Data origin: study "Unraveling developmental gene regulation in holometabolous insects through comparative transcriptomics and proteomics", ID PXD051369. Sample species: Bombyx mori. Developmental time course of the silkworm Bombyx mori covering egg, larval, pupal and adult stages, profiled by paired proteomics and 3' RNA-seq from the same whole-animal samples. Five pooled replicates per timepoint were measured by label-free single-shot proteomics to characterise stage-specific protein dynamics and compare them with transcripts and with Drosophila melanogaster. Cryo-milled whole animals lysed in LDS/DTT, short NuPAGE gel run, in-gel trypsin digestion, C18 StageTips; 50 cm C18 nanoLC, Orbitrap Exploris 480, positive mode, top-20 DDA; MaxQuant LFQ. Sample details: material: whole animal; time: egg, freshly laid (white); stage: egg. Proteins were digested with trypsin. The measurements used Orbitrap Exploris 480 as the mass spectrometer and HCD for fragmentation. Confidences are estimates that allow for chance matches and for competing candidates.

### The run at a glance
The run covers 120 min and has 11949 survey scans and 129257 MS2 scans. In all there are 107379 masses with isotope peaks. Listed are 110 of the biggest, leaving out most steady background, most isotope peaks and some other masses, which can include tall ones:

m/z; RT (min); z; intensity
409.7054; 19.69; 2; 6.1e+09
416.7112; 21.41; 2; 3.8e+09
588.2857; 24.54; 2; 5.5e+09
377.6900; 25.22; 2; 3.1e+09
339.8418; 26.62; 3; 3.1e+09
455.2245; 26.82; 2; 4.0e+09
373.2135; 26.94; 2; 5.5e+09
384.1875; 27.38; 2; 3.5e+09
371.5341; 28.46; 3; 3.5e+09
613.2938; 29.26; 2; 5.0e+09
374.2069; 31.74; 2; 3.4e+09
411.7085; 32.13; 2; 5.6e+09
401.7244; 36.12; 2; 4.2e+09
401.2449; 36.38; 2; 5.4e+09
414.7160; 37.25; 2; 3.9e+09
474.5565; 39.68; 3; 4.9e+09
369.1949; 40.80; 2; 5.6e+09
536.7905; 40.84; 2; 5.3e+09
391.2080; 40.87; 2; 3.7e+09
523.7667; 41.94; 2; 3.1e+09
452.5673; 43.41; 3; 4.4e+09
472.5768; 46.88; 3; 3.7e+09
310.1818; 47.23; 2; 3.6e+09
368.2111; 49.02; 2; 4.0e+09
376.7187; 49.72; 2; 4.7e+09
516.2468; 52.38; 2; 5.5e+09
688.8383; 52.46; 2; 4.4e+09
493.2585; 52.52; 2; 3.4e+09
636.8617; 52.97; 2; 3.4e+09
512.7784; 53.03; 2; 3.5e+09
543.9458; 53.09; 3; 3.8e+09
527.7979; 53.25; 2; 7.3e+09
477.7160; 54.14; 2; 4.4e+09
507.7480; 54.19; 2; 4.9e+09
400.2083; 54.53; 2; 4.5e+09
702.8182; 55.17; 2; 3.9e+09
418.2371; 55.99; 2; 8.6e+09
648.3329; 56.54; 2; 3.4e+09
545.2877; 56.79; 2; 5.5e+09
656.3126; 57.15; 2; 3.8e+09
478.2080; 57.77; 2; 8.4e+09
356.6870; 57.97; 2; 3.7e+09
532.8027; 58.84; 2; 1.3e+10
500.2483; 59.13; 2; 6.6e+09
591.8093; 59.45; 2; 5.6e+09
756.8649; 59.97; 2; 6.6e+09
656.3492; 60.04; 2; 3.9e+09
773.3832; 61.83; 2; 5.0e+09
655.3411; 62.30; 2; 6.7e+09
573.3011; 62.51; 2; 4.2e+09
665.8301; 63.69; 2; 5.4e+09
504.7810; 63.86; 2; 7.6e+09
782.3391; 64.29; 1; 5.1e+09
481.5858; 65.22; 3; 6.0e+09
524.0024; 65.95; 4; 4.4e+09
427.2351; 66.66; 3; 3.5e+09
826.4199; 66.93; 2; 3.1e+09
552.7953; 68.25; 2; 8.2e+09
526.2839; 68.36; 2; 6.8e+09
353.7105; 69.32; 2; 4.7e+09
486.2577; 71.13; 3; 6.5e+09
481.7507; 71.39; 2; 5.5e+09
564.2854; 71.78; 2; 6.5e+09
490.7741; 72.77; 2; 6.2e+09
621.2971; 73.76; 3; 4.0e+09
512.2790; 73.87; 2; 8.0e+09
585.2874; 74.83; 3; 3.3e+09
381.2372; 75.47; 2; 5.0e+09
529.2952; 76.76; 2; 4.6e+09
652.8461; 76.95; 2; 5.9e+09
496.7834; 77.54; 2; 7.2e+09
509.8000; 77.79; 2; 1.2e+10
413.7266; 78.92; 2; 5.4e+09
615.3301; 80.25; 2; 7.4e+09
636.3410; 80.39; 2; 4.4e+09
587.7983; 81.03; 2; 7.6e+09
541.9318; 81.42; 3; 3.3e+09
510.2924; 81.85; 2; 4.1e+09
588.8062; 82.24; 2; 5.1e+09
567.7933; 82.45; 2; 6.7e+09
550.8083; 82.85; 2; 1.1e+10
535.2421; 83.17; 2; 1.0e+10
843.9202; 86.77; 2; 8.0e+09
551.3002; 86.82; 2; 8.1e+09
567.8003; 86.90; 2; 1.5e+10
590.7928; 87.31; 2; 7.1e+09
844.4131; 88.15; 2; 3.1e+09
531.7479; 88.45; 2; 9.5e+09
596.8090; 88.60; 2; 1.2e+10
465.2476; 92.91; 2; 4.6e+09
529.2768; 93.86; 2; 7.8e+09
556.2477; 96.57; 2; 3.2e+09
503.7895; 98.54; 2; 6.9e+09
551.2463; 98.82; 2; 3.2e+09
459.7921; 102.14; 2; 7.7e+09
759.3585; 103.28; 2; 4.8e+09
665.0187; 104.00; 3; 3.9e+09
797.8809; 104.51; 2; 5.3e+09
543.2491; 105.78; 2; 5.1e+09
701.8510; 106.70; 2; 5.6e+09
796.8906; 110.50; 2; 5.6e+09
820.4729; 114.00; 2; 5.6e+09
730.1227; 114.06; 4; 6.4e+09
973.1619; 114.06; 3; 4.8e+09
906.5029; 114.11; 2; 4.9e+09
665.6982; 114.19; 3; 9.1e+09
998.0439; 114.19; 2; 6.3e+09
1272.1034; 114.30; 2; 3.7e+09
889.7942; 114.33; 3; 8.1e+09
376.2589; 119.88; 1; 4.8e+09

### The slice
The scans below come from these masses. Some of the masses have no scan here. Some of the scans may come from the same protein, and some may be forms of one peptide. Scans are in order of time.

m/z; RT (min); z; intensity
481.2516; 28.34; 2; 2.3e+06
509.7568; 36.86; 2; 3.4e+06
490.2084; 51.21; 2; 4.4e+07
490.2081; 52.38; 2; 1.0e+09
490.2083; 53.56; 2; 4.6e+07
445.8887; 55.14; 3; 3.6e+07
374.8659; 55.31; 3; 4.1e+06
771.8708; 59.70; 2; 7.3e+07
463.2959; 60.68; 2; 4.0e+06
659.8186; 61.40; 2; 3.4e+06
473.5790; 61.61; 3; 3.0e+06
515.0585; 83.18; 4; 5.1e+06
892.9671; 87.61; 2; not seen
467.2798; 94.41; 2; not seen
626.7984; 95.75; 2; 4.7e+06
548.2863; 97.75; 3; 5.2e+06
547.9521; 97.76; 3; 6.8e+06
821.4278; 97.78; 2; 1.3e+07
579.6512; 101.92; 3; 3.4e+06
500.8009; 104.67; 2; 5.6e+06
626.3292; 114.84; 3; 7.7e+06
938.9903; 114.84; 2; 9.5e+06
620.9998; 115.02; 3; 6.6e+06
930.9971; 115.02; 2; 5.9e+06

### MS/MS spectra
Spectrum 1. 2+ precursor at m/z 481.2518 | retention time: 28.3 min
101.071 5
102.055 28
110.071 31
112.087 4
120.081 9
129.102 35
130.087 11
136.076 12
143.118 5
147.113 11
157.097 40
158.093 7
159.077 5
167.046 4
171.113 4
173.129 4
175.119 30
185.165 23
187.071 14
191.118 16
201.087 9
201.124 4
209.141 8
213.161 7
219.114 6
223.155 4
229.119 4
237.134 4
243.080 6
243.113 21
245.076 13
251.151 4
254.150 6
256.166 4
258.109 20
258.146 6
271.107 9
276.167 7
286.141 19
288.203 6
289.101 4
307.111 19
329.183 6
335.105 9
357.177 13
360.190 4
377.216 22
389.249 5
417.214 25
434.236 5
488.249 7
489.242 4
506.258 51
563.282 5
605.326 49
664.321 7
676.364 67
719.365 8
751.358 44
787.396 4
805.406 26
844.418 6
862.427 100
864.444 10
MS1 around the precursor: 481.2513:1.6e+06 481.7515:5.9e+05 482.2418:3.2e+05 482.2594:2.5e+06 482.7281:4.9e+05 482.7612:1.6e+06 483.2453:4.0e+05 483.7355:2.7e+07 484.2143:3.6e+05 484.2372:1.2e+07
Assignment: VGEAVETTR
Estimated confidence: confident, 99%
Other possibilities: n/a
Source protein: Ran-binding protein 10 (A0A8R2R0U7)
Assigned peaks: 102.055 = imm. E, 112.087 = imm. R-NH3, 129.102 = a2, 143.118 = internal AV-CO, 157.097 = b2, 158.093 = y1-NH3, 159.077 = internal GE-CO, 171.113 = internal AV, 175.119 = y1, 187.071 = internal GE, 201.087 = internal EA, 201.124 = internal VE-CO, 229.119 = internal VE, 258.109 = internal GEA, 258.146 = a3, 276.167 = y2, 286.141 = b3, 329.183 = a4, 357.177 = b4, 360.190 = y3-NH3, 377.216 = y3, 488.249 = y4-H2O, 506.258 = y4, 605.326 = y5, 676.364 = y6, 805.406 = y7, 844.418 = y8-H2O, 862.427 = y8

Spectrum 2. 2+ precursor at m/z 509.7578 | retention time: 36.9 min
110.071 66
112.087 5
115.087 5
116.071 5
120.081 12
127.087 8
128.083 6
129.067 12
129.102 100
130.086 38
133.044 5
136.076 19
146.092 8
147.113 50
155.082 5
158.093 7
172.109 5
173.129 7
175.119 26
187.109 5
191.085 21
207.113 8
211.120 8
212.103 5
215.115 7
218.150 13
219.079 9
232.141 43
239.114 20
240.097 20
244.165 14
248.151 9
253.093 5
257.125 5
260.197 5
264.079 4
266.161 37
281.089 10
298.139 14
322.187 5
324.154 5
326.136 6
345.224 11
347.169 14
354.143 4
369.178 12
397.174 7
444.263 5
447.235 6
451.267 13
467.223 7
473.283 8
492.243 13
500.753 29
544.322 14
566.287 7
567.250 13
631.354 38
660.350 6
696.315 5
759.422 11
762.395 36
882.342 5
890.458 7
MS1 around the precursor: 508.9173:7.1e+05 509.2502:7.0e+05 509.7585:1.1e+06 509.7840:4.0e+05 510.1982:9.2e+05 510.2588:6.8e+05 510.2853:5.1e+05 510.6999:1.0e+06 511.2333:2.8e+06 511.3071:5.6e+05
Assignment: QQMSAQLGR
Estimated confidence: confident, 99%
Other possibilities: n/a
Source protein: SH3 domain-containing protein (A0A8R2CAG3)
Assigned peaks: 112.087 = imm. R-NH3, 158.093 = y1-NH3, 175.119 = y1, 215.115 = y2-NH3, 232.141 = y2, 239.114 = b2-H2O, 240.097 = b2-NH3, 257.125 = b2, 345.224 = y3, 473.283 = y4, 500.753 = prec-H2O^2, 544.322 = y5, 631.354 = y6, 762.395 = y7, 890.458 = y8

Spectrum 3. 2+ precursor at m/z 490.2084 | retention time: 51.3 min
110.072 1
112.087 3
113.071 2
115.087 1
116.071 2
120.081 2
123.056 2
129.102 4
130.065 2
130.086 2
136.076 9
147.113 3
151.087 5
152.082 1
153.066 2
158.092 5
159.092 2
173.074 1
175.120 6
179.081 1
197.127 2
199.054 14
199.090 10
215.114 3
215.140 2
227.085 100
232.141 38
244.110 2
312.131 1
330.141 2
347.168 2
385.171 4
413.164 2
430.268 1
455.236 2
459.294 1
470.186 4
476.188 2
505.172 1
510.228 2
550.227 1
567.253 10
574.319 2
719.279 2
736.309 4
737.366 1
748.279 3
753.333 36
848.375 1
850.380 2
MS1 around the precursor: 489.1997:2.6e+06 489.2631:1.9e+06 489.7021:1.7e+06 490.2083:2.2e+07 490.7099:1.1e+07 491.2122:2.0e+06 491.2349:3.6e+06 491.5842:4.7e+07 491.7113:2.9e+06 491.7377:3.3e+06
Assignment: DGEAPYDGR
Estimated confidence: tentative, 50%
Other possibilities: n/a
Source protein: Protein kinase domain-containing protein (A0A8R1WMB5), if the peptide is right
Assigned peaks: 112.087 = imm. R-NH3, 136.076 = imm. Y, 158.092 = y1-NH3, 175.120 = y1, 215.114 = y2-NH3, 232.141 = y2, 330.141 = y3-NH3, 347.168 = y3, 470.186 = b5, 510.228 = y4, 748.279 = b7

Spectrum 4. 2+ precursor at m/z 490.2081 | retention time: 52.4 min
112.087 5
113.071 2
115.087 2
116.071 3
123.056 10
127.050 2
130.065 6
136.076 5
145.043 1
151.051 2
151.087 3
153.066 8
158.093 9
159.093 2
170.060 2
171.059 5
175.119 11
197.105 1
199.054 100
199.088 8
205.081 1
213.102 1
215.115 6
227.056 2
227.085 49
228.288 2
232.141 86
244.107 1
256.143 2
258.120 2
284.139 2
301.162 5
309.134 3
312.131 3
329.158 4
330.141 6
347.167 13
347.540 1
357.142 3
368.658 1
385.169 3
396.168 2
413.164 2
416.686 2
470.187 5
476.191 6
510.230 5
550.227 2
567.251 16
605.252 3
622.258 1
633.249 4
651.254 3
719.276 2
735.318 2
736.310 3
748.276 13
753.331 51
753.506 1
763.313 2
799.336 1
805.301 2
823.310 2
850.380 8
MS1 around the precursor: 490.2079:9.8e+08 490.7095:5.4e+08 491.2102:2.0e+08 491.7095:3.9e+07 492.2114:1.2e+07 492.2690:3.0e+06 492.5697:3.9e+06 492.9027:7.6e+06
Assignment: not identified

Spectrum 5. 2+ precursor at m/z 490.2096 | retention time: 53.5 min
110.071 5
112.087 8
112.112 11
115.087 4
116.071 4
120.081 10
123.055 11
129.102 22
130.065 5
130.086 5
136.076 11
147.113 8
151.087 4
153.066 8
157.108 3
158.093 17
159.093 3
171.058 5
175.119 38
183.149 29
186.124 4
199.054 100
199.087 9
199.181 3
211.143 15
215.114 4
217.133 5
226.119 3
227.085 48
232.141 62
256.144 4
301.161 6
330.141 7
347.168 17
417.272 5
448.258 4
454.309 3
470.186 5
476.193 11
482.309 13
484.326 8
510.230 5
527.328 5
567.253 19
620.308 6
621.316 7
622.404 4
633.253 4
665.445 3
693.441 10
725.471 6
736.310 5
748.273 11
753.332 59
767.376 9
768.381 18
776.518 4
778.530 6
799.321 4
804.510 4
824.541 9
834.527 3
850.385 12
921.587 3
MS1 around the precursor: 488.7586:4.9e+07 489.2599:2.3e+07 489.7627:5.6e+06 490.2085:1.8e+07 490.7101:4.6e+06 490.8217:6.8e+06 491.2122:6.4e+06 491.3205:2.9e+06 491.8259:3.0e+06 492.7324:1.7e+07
Assignment: DGEAPYDGR
Estimated confidence: tentative, 40%
Other possibilities: n/a
Source protein: Protein kinase domain-containing protein (A0A8R1WMB5), if the peptide is right
Assigned peaks: 112.087 = imm. R-NH3, 136.076 = imm. Y, 157.108 = y1-H2O, 158.093 = y1-NH3, 175.119 = y1, 215.114 = y2-NH3, 232.141 = y2, 330.141 = y3-NH3, 347.168 = y3, 470.186 = b5, 510.230 = y4, 633.253 = b6, 748.273 = b7
Apparently also in the isolation window: RVVVPAALR (2+), giving 527.328 = y5, 622.404 = b6, 693.441 = b7, 725.471 = y7, 824.541 = y8

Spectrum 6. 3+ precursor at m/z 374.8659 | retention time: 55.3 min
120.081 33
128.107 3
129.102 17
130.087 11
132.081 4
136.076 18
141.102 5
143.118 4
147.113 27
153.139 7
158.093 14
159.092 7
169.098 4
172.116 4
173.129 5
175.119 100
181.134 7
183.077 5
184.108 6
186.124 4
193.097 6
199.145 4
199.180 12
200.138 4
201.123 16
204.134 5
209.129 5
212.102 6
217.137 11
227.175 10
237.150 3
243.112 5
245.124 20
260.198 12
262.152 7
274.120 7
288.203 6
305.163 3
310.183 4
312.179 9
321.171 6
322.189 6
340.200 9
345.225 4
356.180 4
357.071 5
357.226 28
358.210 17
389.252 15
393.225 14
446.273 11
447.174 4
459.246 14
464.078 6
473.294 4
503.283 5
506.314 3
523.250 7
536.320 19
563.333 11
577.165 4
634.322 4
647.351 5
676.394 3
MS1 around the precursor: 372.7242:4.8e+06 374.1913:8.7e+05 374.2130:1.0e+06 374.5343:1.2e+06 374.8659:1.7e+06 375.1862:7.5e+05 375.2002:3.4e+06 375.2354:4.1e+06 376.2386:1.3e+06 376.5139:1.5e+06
Assignment: N(+0.98)GHHLGIAFR
Estimated confidence: fairly confident, 95%
Other possibilities: n/a
Source protein: Ran-binding protein 10 (A0A8R2R0U7)
Assigned peaks: 120.081 = imm. F, 158.093 = y1-NH3, 175.119 = y1, 305.163 = y2-NH3, 322.189 = y2, 393.225 = y3, 447.174 = b4, 506.314 = y4, 563.333 = y5

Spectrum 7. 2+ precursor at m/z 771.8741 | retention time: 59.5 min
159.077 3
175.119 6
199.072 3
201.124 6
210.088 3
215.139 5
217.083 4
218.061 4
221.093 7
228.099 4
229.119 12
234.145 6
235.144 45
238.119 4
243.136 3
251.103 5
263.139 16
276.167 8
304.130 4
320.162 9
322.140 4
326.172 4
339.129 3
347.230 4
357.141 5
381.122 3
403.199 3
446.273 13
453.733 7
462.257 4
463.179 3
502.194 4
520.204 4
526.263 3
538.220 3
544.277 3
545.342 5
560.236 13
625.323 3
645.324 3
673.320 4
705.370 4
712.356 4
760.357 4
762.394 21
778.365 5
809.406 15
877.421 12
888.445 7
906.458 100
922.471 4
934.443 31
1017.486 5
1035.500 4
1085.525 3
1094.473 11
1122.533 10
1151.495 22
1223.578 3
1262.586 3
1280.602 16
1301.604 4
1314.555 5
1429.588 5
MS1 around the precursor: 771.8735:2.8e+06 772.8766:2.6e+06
Assignment: VYGTSEPPSYDLSK
Estimated confidence: leaning, 75%
Other possibilities: n/a
Assigned peaks: 159.077 = internal GT, 199.072 = internal SE-H2O, 201.124 = internal LS, 217.083 = internal SE, 221.093 = internal YG, 229.119 = internal DL, 234.145 = y2, 235.144 = a2, 251.103 = internal SY, 263.139 = b2, 304.130 = internal YGT-H2O, 320.162 = b3, 322.140 = internal YGT, 347.230 = y3, 403.199 = b4-H2O, 453.733 = y8^2, 462.257 = y4, 560.236 = internal PPSYD, 625.323 = y5, 673.320 = internal PPSYDL, 712.356 = y6, 809.406 = y7, 888.445 = y8-H2O, 906.458 = y8, 1017.486 = y9-H2O, 1035.500 = y9, 1122.533 = y10, 1223.578 = y11, 1262.586 = y12-H2O, 1280.602 = y12

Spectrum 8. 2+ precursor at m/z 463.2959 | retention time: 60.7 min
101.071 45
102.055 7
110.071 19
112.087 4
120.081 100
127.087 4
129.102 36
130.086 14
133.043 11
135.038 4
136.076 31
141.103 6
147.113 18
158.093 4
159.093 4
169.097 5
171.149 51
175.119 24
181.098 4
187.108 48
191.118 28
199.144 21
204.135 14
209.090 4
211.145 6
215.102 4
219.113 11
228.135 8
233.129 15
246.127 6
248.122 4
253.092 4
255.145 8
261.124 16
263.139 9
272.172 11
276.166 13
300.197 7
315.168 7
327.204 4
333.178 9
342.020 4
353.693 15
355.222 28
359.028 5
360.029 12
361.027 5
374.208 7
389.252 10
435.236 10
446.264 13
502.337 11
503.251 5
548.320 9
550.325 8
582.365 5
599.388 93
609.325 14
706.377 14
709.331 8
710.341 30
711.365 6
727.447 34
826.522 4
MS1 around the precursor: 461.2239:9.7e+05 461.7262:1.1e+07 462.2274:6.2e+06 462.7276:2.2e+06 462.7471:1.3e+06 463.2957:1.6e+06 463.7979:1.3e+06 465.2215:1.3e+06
Assignment: VVQPLLTR
Estimated confidence: confident, 99%
Other possibilities: n/a
Source protein: SH3 domain-containing protein (A0A8R2CAG3)
Assigned peaks: 101.071 = imm. Q, 112.087 = imm. R-NH3, 158.093 = y1-NH3, 171.149 = a2, 175.119 = y1, 199.144 = b2, 276.166 = y2, 300.197 = y5^2, 327.204 = b3, 355.222 = y6-H2O^2, 389.252 = y3, 502.337 = y4, 582.365 = y5-NH3, 599.388 = y5, 727.447 = y6, 826.522 = y7

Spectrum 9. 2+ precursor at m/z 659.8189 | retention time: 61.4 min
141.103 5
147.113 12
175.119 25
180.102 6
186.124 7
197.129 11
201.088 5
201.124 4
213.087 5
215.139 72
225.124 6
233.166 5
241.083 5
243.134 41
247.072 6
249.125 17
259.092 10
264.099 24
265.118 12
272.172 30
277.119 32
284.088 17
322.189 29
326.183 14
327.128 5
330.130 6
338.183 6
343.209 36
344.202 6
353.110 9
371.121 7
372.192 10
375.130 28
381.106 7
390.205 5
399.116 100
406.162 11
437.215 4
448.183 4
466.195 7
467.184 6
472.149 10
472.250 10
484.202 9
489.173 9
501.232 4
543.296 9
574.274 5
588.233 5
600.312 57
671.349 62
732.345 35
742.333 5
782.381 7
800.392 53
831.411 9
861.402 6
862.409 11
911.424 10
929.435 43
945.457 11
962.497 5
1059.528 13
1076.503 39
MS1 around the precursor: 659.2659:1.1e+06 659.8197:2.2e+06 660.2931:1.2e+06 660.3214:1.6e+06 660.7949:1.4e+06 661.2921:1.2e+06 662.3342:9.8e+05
Assignment: ELFEEAGAEPAR
Estimated confidence: confident, 99%
Other possibilities: n/a
Source protein: Myosin heavy chain 95F (A0A8R2LWN9)
Assigned peaks: 175.119 = y1, 201.088 = internal EA, 215.139 = a2, 225.124 = b2-H2O, 241.083 = internal EE-H2O, 243.134 = b2, 249.125 = internal FE-CO, 259.092 = internal EE, 277.119 = internal FE, 326.183 = y3-NH3, 330.130 = internal EEA, 343.209 = y3, 372.192 = b3-H2O, 390.205 = b3, 406.162 = internal FEE, 472.250 = y4, 501.232 = b4-H2O, 600.312 = y6, 671.349 = y7, 782.381 = y8-H2O, 800.392 = y8, 911.424 = y9-H2O, 929.435 = y9, 1076.503 = y10

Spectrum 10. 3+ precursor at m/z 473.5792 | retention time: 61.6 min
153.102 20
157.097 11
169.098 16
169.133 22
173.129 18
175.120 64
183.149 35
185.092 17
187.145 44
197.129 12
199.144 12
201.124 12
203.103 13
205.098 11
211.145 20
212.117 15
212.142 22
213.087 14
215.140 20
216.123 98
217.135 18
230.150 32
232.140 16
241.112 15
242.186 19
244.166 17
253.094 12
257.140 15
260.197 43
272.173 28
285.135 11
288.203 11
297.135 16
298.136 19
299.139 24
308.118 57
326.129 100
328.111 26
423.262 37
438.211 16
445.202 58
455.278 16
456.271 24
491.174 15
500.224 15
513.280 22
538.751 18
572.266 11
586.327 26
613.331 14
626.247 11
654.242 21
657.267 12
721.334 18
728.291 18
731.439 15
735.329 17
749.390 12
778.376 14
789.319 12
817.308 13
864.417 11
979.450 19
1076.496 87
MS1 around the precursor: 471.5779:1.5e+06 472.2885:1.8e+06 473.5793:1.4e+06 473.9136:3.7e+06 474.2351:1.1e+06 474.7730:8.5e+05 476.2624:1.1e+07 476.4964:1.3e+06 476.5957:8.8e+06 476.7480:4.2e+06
Assignment: LTKPDDYYYLK
Estimated confidence: confident, 99%
Other possibilities: n/a
Source protein: Myosin heavy chain 95F (A0A8R2LWN9)
Assigned peaks: 187.145 = a2, 197.129 = b2-H2O, 215.140 = b2, 242.186 = y2-H2O, 260.197 = y2, 423.262 = y3, 538.751 = y8^2, 586.327 = y4, 654.242 = internal PDDYY, 749.390 = y5, 817.308 = internal PDDYYY, 864.417 = y6, 979.450 = y7, 1076.496 = y8

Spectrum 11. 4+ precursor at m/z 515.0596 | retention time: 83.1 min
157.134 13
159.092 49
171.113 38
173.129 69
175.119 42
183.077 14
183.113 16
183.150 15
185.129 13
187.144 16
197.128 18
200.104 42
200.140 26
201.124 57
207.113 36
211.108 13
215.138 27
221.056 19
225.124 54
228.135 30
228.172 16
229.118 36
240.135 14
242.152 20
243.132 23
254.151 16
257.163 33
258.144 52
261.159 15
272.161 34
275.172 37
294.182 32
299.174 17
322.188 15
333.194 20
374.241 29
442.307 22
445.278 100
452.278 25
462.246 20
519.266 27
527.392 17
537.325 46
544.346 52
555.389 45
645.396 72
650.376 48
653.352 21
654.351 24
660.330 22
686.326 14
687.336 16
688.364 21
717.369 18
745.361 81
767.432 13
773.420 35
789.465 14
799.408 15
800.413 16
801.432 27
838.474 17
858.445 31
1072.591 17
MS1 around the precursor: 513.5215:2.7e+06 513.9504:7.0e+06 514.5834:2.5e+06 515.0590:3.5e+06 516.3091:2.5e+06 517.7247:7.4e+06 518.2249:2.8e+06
Assignment: KVTLIPGHGIGPEITVAVQK
Estimated confidence: confident, 99%
Other possibilities: n/a
Source protein: Isocitrate dehydrogenase [NAD] subunit, mitochondrial (A0A8R2M4G3)
Assigned peaks: 228.135 = internal GIG, 228.172 = b2, 254.151 = internal TVA-H2O, 257.163 = y2-H2O, 258.144 = y2-NH3, 272.161 = internal TVA, 275.172 = y2, 299.174 = internal AVQ, 374.241 = y3, 442.307 = b4, 445.278 = y4, 452.278 = b9^2, 462.246 = internal PGHGI, 519.266 = internal PGHGIG, 527.392 = a5, 537.325 = b11^2, 544.346 = y5, 555.389 = b5, 645.396 = y6, 650.376 = b13^2

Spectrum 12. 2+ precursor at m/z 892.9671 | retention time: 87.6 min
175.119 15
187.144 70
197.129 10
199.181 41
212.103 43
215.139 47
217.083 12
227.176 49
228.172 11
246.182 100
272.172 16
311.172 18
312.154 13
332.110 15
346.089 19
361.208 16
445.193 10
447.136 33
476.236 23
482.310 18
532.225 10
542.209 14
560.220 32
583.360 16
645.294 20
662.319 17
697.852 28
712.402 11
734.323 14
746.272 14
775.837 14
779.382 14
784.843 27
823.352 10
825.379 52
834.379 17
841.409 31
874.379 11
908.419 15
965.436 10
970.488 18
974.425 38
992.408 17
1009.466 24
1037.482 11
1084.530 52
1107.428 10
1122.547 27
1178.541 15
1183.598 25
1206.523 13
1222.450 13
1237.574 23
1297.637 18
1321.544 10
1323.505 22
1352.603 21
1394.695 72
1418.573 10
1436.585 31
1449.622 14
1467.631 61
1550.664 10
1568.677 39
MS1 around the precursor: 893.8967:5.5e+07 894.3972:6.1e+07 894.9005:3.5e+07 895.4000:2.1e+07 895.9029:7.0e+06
Assignment: LLYPNVNEEETPLPR at M+1
Estimated confidence: confident, 99%
Other possibilities: n/a
Source protein: Ran-binding protein 10 (A0A8R2R0U7)
Assigned peaks: 175.119 = y1, 199.181 = a2, 227.176 = b2, 272.172 = y2, 311.172 = internal PNV, 482.310 = y4, 583.360 = y5, 697.852 = y12^2, 712.402 = y6, 779.382 = y13^2, 970.488 = y8, 1084.530 = y9, 1183.598 = y10, 1297.637 = y11, 1394.695 = y12

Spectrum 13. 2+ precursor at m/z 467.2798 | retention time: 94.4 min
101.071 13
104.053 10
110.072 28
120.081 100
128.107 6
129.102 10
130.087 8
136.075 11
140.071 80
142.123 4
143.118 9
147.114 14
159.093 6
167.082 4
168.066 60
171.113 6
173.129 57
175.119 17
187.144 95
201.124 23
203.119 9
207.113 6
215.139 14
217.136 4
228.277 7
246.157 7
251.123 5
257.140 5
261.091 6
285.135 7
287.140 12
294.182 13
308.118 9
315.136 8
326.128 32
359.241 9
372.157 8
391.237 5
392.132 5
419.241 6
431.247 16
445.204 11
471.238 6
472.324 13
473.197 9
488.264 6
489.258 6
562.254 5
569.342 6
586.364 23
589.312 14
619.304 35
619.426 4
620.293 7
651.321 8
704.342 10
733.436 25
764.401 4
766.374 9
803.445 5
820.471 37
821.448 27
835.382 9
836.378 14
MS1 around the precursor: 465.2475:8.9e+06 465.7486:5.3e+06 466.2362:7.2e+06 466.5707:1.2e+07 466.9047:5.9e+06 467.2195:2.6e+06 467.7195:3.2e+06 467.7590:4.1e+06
Assignment: LSFNLLAR
Estimated confidence: confident, 99%
Other possibilities: n/a
Source protein: SH3 domain-containing protein (A0A8R2CAG3)
Assigned peaks: 120.081 = imm. F, 173.129 = a2, 175.119 = y1, 201.124 = b2, 246.157 = y2, 359.241 = y3, 445.204 = b4-NH3, 472.324 = y4, 569.342 = y5-NH3, 586.364 = y5, 733.436 = y6, 803.445 = y7-NH3, 820.471 = y7

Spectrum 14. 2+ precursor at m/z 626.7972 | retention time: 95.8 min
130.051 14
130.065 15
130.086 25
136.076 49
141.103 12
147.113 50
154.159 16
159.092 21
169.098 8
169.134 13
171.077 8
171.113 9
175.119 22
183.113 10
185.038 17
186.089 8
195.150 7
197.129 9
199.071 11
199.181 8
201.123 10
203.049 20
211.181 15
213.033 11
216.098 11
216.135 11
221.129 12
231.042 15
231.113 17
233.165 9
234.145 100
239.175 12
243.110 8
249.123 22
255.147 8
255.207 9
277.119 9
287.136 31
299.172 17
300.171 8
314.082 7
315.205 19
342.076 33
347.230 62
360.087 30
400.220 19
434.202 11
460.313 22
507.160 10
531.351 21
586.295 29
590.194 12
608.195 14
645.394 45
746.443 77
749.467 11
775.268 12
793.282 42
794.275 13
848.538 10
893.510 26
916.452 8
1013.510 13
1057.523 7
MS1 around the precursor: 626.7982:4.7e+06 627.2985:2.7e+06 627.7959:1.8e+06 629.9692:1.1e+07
Assignment: C(+39.99)SEFTNAIISK
Estimated confidence: leaning, 75%
Other possibilities: n/a
Source protein: Isocitrate dehydrogenase [NAD] subunit, mitochondrial (A0A8R2M4G3), if the peptide is right
Assigned peaks: 130.086 = y1-NH3, 147.113 = y1, 183.113 = internal IS-H2O, 186.089 = internal NA, 201.123 = internal IS, 203.049 = a2, 213.033 = b2-H2O, 216.098 = internal TN, 216.135 = y2-H2O, 221.129 = internal FT-CO, 231.042 = b2, 231.113 = internal FT-H2O, 234.145 = y2, 249.123 = internal FT, 277.119 = internal EF, 287.136 = internal TNA, 299.172 = internal NAI, 342.076 = b3-H2O, 347.230 = y3, 360.087 = b3, 400.220 = internal TNAI, 434.202 = internal FTNA, 460.313 = y4, 507.160 = b4, 531.351 = y5, 590.194 = b5-H2O, 645.394 = y6, 746.443 = y7, 775.268 = b7-H2O, 793.282 = b7, 893.510 = y8

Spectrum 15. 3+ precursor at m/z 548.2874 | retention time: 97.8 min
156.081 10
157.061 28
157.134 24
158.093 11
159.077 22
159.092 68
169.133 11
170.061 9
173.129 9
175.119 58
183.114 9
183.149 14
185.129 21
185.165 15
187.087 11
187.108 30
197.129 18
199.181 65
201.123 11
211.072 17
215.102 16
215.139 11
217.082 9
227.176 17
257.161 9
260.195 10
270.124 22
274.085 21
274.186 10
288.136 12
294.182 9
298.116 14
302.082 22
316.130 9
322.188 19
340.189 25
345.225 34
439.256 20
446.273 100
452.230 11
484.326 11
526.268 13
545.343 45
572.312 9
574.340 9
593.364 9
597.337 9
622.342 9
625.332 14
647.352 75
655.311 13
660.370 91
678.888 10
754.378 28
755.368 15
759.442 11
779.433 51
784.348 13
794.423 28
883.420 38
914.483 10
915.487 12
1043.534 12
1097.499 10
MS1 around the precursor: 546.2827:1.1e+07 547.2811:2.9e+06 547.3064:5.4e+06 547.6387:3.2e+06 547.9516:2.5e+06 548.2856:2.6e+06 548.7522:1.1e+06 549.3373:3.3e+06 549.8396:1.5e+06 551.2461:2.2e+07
Assignment: VPIEWEEVDVTAVR at M+1
Estimated confidence: confident, 99%
Other possibilities: n/a
Source protein: Isocitrate dehydrogenase [NAD] subunit, mitochondrial (A0A8R2M4G3)
Assigned peaks: 158.093 = y1-NH3, 159.092 = imm. W, 169.133 = a2, 173.129 = internal VT-CO, 175.119 = y1, 183.114 = internal VT-H2O, 187.108 = internal VD-CO, 197.129 = b2, 201.123 = internal VT, 215.102 = internal VD, 257.161 = y2-NH3, 274.186 = y2, 288.136 = internal EW-CO, 316.130 = internal EW, 340.189 = internal PIE, 345.225 = y3, 439.256 = b4, 446.273 = y4, 526.268 = internal PIEW, 545.343 = y5, 597.337 = a5, 625.332 = b5, 655.311 = internal PIEWE, 660.370 = y6, 754.378 = b6, 759.442 = y7, 784.348 = internal PIEWEE, 883.420 = b7

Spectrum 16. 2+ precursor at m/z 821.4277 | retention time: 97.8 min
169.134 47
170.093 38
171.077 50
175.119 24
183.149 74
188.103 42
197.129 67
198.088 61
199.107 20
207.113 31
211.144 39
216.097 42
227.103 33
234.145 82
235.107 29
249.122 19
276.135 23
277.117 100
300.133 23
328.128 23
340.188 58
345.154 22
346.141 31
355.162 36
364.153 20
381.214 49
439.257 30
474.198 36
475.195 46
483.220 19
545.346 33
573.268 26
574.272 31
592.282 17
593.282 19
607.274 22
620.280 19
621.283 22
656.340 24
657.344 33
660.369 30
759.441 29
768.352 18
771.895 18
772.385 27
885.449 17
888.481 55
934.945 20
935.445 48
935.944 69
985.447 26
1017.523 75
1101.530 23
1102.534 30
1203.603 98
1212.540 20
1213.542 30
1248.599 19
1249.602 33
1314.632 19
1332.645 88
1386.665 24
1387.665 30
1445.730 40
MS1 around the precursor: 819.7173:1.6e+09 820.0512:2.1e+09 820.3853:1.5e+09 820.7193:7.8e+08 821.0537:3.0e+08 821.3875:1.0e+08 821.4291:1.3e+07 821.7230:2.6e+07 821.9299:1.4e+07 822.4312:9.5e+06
Assignment: VPIEWEEVDVTAVR
Estimated confidence: confident, 99%
Other possibilities: n/a
Source protein: Isocitrate dehydrogenase [NAD] subunit, mitochondrial (A0A8R2M4G3)
Assigned peaks: 169.134 = a2, 175.119 = y1, 197.129 = b2, 340.188 = internal PIE, 439.257 = b4, 545.346 = y5, 660.369 = y6, 759.441 = y7, 771.895 = y13^2, 888.481 = y8, 1017.523 = y9, 1203.603 = y10, 1314.632 = y11-H2O, 1332.645 = y11, 1445.730 = y12

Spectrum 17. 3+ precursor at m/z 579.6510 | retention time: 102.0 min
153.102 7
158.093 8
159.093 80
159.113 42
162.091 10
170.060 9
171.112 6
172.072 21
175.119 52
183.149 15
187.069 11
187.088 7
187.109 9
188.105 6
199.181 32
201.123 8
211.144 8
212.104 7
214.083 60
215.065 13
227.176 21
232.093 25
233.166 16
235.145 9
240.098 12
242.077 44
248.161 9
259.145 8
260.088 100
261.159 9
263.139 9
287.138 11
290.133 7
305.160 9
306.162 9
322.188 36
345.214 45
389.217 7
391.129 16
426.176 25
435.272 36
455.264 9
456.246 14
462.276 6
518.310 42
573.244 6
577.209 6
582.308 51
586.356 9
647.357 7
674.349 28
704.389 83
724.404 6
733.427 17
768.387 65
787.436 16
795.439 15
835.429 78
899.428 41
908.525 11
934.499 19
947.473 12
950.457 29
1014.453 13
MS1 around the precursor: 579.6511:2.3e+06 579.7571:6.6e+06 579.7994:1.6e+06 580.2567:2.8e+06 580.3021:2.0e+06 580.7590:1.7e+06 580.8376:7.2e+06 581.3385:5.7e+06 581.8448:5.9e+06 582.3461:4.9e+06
Assignment: SVYVLEHLATFTVTR at M+1
Estimated confidence: leaning, 65%
Other possibilities: n/a
Source protein: SH3 domain-containing protein (A0A8R2CAG3), if the peptide is right
Assigned peaks: 158.093 = y1-NH3, 159.113 = a2, 175.119 = y1, 187.109 = b2, 389.217 = y7-H2O^2, 724.404 = y6, 795.439 = y7, 908.525 = y8

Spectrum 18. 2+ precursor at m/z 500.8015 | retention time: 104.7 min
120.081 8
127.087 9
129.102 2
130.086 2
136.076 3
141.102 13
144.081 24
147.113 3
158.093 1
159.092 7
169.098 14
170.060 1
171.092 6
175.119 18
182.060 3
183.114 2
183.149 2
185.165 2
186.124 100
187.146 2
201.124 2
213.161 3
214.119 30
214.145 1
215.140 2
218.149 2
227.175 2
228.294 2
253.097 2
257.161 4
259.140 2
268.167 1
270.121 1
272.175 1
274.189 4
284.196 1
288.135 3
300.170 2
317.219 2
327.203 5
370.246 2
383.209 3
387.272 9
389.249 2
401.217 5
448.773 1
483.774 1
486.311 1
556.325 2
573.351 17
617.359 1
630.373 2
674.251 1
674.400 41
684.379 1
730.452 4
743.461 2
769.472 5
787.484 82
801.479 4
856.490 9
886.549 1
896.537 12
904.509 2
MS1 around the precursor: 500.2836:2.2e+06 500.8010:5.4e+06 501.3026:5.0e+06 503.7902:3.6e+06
Assignment: NVLTWLVR
Estimated confidence: confident, 99%
Other possibilities: n/a
Source protein: Myosin heavy chain 95F (A0A8R2LWN9)
Assigned peaks: 158.093 = y1-NH3, 159.092 = imm. W, 175.119 = y1, 185.165 = internal VL-CO, 186.124 = a2, 187.146 = internal LT-CO, 213.161 = internal VL, 214.119 = b2, 215.140 = internal LT, 257.161 = y2-NH3, 270.121 = internal TW-H2O, 272.175 = internal WL-CO, 274.189 = y2, 288.135 = internal TW, 300.170 = internal WL, 327.203 = b3, 370.246 = y3-NH3, 383.209 = internal LTW-H2O, 387.272 = y3, 401.217 = internal LTW, 556.325 = y4-NH3, 573.351 = y4, 674.400 = y5, 769.472 = y6-H2O, 787.484 = y6, 886.549 = y7

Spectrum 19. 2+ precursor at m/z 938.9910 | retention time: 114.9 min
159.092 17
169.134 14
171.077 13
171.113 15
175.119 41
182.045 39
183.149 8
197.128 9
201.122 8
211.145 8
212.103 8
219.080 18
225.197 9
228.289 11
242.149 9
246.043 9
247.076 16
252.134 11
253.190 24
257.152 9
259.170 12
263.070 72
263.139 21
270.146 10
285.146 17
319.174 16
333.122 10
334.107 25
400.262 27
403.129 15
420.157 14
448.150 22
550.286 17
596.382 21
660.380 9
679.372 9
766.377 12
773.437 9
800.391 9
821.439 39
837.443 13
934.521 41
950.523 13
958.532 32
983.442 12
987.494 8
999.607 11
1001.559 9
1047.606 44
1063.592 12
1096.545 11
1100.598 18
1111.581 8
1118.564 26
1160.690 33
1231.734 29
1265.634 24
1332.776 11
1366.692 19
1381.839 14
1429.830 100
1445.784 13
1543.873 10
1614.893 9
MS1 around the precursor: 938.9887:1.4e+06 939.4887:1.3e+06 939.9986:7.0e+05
Assignment: DM(+15.99)ANPTALLLSAIMMLR
Estimated confidence: confident, 99%
Other possibilities: n/a
Source protein: Isocitrate dehydrogenase [NAD] subunit, mitochondrial (A0A8R2M4G3)
Assigned peaks: 175.119 = y1, 201.122 = internal LS, 212.103 = internal NP, 219.080 = internal M(+15.99)A, 252.134 = internal PTA-H2O, 263.070 = b2, 270.146 = internal PTA, 333.122 = internal M(+15.99)AN, 334.107 = b3, 420.157 = a4, 448.150 = b4, 550.286 = y4, 766.377 = b8-CH4SO, 821.439 = y7, 934.521 = y8, 1047.606 = y9, 1160.690 = y10, 1231.734 = y11, 1332.776 = y12, 1429.830 = y13, 1543.873 = y14

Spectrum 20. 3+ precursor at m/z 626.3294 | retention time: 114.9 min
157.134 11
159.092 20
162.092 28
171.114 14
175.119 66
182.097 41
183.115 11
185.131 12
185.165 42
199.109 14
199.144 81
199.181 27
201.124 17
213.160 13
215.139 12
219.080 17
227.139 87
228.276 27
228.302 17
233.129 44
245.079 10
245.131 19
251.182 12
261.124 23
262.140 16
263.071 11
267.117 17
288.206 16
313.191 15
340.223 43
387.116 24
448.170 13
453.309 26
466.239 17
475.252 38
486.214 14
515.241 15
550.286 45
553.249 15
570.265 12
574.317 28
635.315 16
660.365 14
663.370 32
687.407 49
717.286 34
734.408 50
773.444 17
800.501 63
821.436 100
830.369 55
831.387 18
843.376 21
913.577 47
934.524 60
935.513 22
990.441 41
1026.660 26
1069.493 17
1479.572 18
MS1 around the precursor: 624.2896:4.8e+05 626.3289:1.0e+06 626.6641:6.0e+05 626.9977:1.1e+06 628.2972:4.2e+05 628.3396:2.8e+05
The same neutral mass as scan 19, at another charge and at about the same time. Recurring here: scan 19's b2, y1, y4, y7 and y8.
Assignment: DM(+15.99)ANPTALLLSAIMMLR
Estimated confidence: confident, 99%
Other possibilities: n/a
Source protein: Isocitrate dehydrogenase [NAD] subunit, mitochondrial (A0A8R2M4G3)
Assigned peaks: 175.119 = y1, 263.071 = b2, 288.206 = y2, 550.286 = y4, 663.370 = y5, 717.286 = b7, 734.408 = y6, 821.436 = y7, 830.369 = b8, 934.524 = y8

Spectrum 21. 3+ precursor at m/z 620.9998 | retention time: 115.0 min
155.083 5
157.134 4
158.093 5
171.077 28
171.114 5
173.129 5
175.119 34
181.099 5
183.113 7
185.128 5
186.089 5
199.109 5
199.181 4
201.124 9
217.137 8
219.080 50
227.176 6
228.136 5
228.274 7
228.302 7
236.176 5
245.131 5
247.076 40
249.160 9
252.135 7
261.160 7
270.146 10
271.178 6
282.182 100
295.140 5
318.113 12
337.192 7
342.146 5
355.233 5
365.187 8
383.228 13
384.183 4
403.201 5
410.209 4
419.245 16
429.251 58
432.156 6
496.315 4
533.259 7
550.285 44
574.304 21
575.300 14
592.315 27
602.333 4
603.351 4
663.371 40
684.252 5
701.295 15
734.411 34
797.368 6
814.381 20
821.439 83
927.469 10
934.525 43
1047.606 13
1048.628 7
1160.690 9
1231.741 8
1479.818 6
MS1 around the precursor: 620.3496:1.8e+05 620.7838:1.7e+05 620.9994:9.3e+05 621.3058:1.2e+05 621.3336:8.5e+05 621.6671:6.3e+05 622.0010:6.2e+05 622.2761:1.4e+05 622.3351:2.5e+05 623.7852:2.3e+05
Compared with scan 20, the neutral mass is about 15.99 Da lighter. The peaks in common include scan 20's y1, y4, y5, y6, y7 and y8. Moved by the same mass: that scan's b2 to 247.076, b7 to 701.295, b8 to 814.381.
Assignment: DMANPTALLLSAIMMLR
Estimated confidence: confident, 99%
Other possibilities: n/a
Source protein: Isocitrate dehydrogenase [NAD] subunit, mitochondrial (A0A8R2M4G3)
Assigned peaks: 157.134 = internal AL-CO, 158.093 = y1-NH3, 171.114 = internal PT-CO, 173.129 = internal LS-CO, 175.119 = y1, 181.099 = internal PT-H2O, 183.113 = internal LS-H2O, 185.128 = internal AL, 186.089 = internal AN, 199.109 = internal PT, 199.181 = internal LL-CO, 201.124 = internal LS, 217.137 = internal IM-CO, 219.080 = a2, 227.176 = internal LL, 245.131 = internal IM, 247.076 = b2, 252.135 = internal PTA-H2O, 270.146 = internal PTA, 271.178 = y2-NH3, 318.113 = b3, 383.228 = internal PTAL, 403.201 = internal SAIM, 419.245 = y3, 432.156 = b4, 496.315 = internal PTALL, 533.259 = y4-NH3, 550.285 = y4, 663.371 = y5, 701.295 = b7, 734.411 = y6, 814.381 = b8, 821.439 = y7, 927.469 = b9, 934.525 = y8, 1047.606 = y9, 1160.690 = y10, 1231.741 = y11

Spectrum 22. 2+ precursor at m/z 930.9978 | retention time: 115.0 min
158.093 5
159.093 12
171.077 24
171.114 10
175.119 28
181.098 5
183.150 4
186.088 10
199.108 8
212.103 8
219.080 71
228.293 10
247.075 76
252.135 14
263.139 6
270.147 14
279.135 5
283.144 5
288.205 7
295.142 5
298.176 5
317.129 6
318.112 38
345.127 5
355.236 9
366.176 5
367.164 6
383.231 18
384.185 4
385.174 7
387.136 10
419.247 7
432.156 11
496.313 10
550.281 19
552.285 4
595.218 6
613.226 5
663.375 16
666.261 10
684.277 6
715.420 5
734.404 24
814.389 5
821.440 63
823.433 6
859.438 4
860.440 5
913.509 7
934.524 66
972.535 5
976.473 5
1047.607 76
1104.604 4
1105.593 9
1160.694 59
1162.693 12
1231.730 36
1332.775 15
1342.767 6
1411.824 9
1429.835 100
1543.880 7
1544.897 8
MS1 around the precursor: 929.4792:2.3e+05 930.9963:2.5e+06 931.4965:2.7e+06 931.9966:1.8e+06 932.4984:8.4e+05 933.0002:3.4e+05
The same neutral mass as scan 21, at another charge and at about the same time. The peaks in common include scan 21's y4, y5, y6, y7, y8, y9, y10 and y11.
Assignment: DMANPTALLLSAIMMLR
Estimated confidence: fairly confident, 90%
Other possibilities: n/a
Source protein: Isocitrate dehydrogenase [NAD] subunit, mitochondrial (A0A8R2M4G3)
Assigned peaks: 158.093 = y1-NH3, 171.114 = internal PT-CO, 175.119 = y1, 181.098 = internal PT-H2O, 186.088 = internal AN, 199.108 = internal PT, 212.103 = internal NP, 219.080 = a2, 247.075 = b2, 252.135 = internal PTA-H2O, 270.147 = internal PTA, 288.205 = y2, 317.129 = internal MAN, 318.112 = b3, 383.231 = internal PTAL, 419.247 = y3, 432.156 = b4, 496.313 = internal PTALL, 550.281 = y4, 613.226 = b6-NH3, 663.375 = y5, 684.277 = b7-NH3, 715.420 = y13^2, 734.404 = y6, 814.389 = b8, 821.440 = y7, 934.524 = y8, 1047.607 = y9, 1160.694 = y10, 1231.730 = y11, 1332.775 = y12, 1411.824 = y13-H2O, 1429.835 = y13, 1543.880 = y14

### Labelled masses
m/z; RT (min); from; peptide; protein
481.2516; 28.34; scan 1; VGEAVETTR; Ran-binding protein 10 (A0A8R2R0U7)
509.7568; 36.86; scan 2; QQMSAQLGR; SH3 domain-containing protein (A0A8R2CAG3)
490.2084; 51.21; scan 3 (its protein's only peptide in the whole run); DGEAPYDGR (uncertain); Protein kinase domain-containing protein (A0A8R1WMB5), if the peptide is right (rests on one peptide)
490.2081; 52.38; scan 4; unknown; -
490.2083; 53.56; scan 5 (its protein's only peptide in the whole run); DGEAPYDGR (only a guess); Protein kinase domain-containing protein (A0A8R1WMB5), if the peptide is right (rests on one peptide)
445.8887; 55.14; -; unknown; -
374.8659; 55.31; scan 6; N(+0.98)GHHLGIAFR; Ran-binding protein 10 (A0A8R2R0U7)
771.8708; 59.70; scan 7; VYGTSEPPSYDLSK (uncertain); -
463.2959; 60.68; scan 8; VVQPLLTR; SH3 domain-containing protein (A0A8R2CAG3)
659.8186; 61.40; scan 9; ELFEEAGAEPAR; Myosin heavy chain 95F (A0A8R2LWN9)
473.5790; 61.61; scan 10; LTKPDDYYYLK; Myosin heavy chain 95F (A0A8R2LWN9)
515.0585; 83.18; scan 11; KVTLIPGHGIGPEITVAVQK; Isocitrate dehydrogenase [NAD] subunit, mitochondrial (A0A8R2M4G3)
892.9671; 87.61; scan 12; LLYPNVNEEETPLPR at M+1; Ran-binding protein 10 (A0A8R2R0U7)
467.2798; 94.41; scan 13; LSFNLLAR; SH3 domain-containing protein (A0A8R2CAG3)
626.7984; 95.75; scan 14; C(+39.99)SEFTNAIISK (uncertain); Isocitrate dehydrogenase [NAD] subunit, mitochondrial (A0A8R2M4G3), if the peptide is right
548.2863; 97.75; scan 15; VPIEWEEVDVTAVR at M+1; Isocitrate dehydrogenase [NAD] subunit, mitochondrial (A0A8R2M4G3)
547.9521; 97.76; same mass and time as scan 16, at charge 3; VPIEWEEVDVTAVR; Isocitrate dehydrogenase [NAD] subunit, mitochondrial (A0A8R2M4G3)
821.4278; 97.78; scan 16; VPIEWEEVDVTAVR; Isocitrate dehydrogenase [NAD] subunit, mitochondrial (A0A8R2M4G3)
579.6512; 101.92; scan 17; SVYVLEHLATFTVTR at M+1 (uncertain); SH3 domain-containing protein (A0A8R2CAG3), if the peptide is right
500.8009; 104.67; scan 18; NVLTWLVR; Myosin heavy chain 95F (A0A8R2LWN9)
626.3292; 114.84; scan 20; DM(+15.99)ANPTALLLSAIMMLR; Isocitrate dehydrogenase [NAD] subunit, mitochondrial (A0A8R2M4G3)
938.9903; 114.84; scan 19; DM(+15.99)ANPTALLLSAIMMLR; Isocitrate dehydrogenase [NAD] subunit, mitochondrial (A0A8R2M4G3)
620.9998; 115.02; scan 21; DMANPTALLLSAIMMLR; Isocitrate dehydrogenase [NAD] subunit, mitochondrial (A0A8R2M4G3)
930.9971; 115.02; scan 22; DMANPTALLLSAIMMLR; Isocitrate dehydrogenase [NAD] subunit, mitochondrial (A0A8R2M4G3)

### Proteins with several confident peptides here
- Scans 1, 6 and 12: 3 peptides of Ran-binding protein 10 (A0A8R2R0U7). These scans cover residues 34-48, 207-216 and 329-337 of its 565 residues.
- Scans 2, 8 and 13: 3 peptides of SH3 domain-containing protein (A0A8R2CAG3). These scans cover residues 208-216, 318-325 and 365-372 of its 801 residues. Scan 17 may belong here too.
- Scans 9, 10 and 18: 3 peptides of Myosin heavy chain 95F (A0A8R2LWN9). These scans cover residues 266-276, 621-632 and 780-787 of its 1233 residues.
- Scans 11, 15, 16, 19, 20, 21 and 22: 3 peptides of Isocitrate dehydrogenase [NAD] subunit, mitochondrial (A0A8R2M4G3). These scans cover residues 64-83, 90-103 and 330-346 of its 393 residues. Scan 14 may belong here too.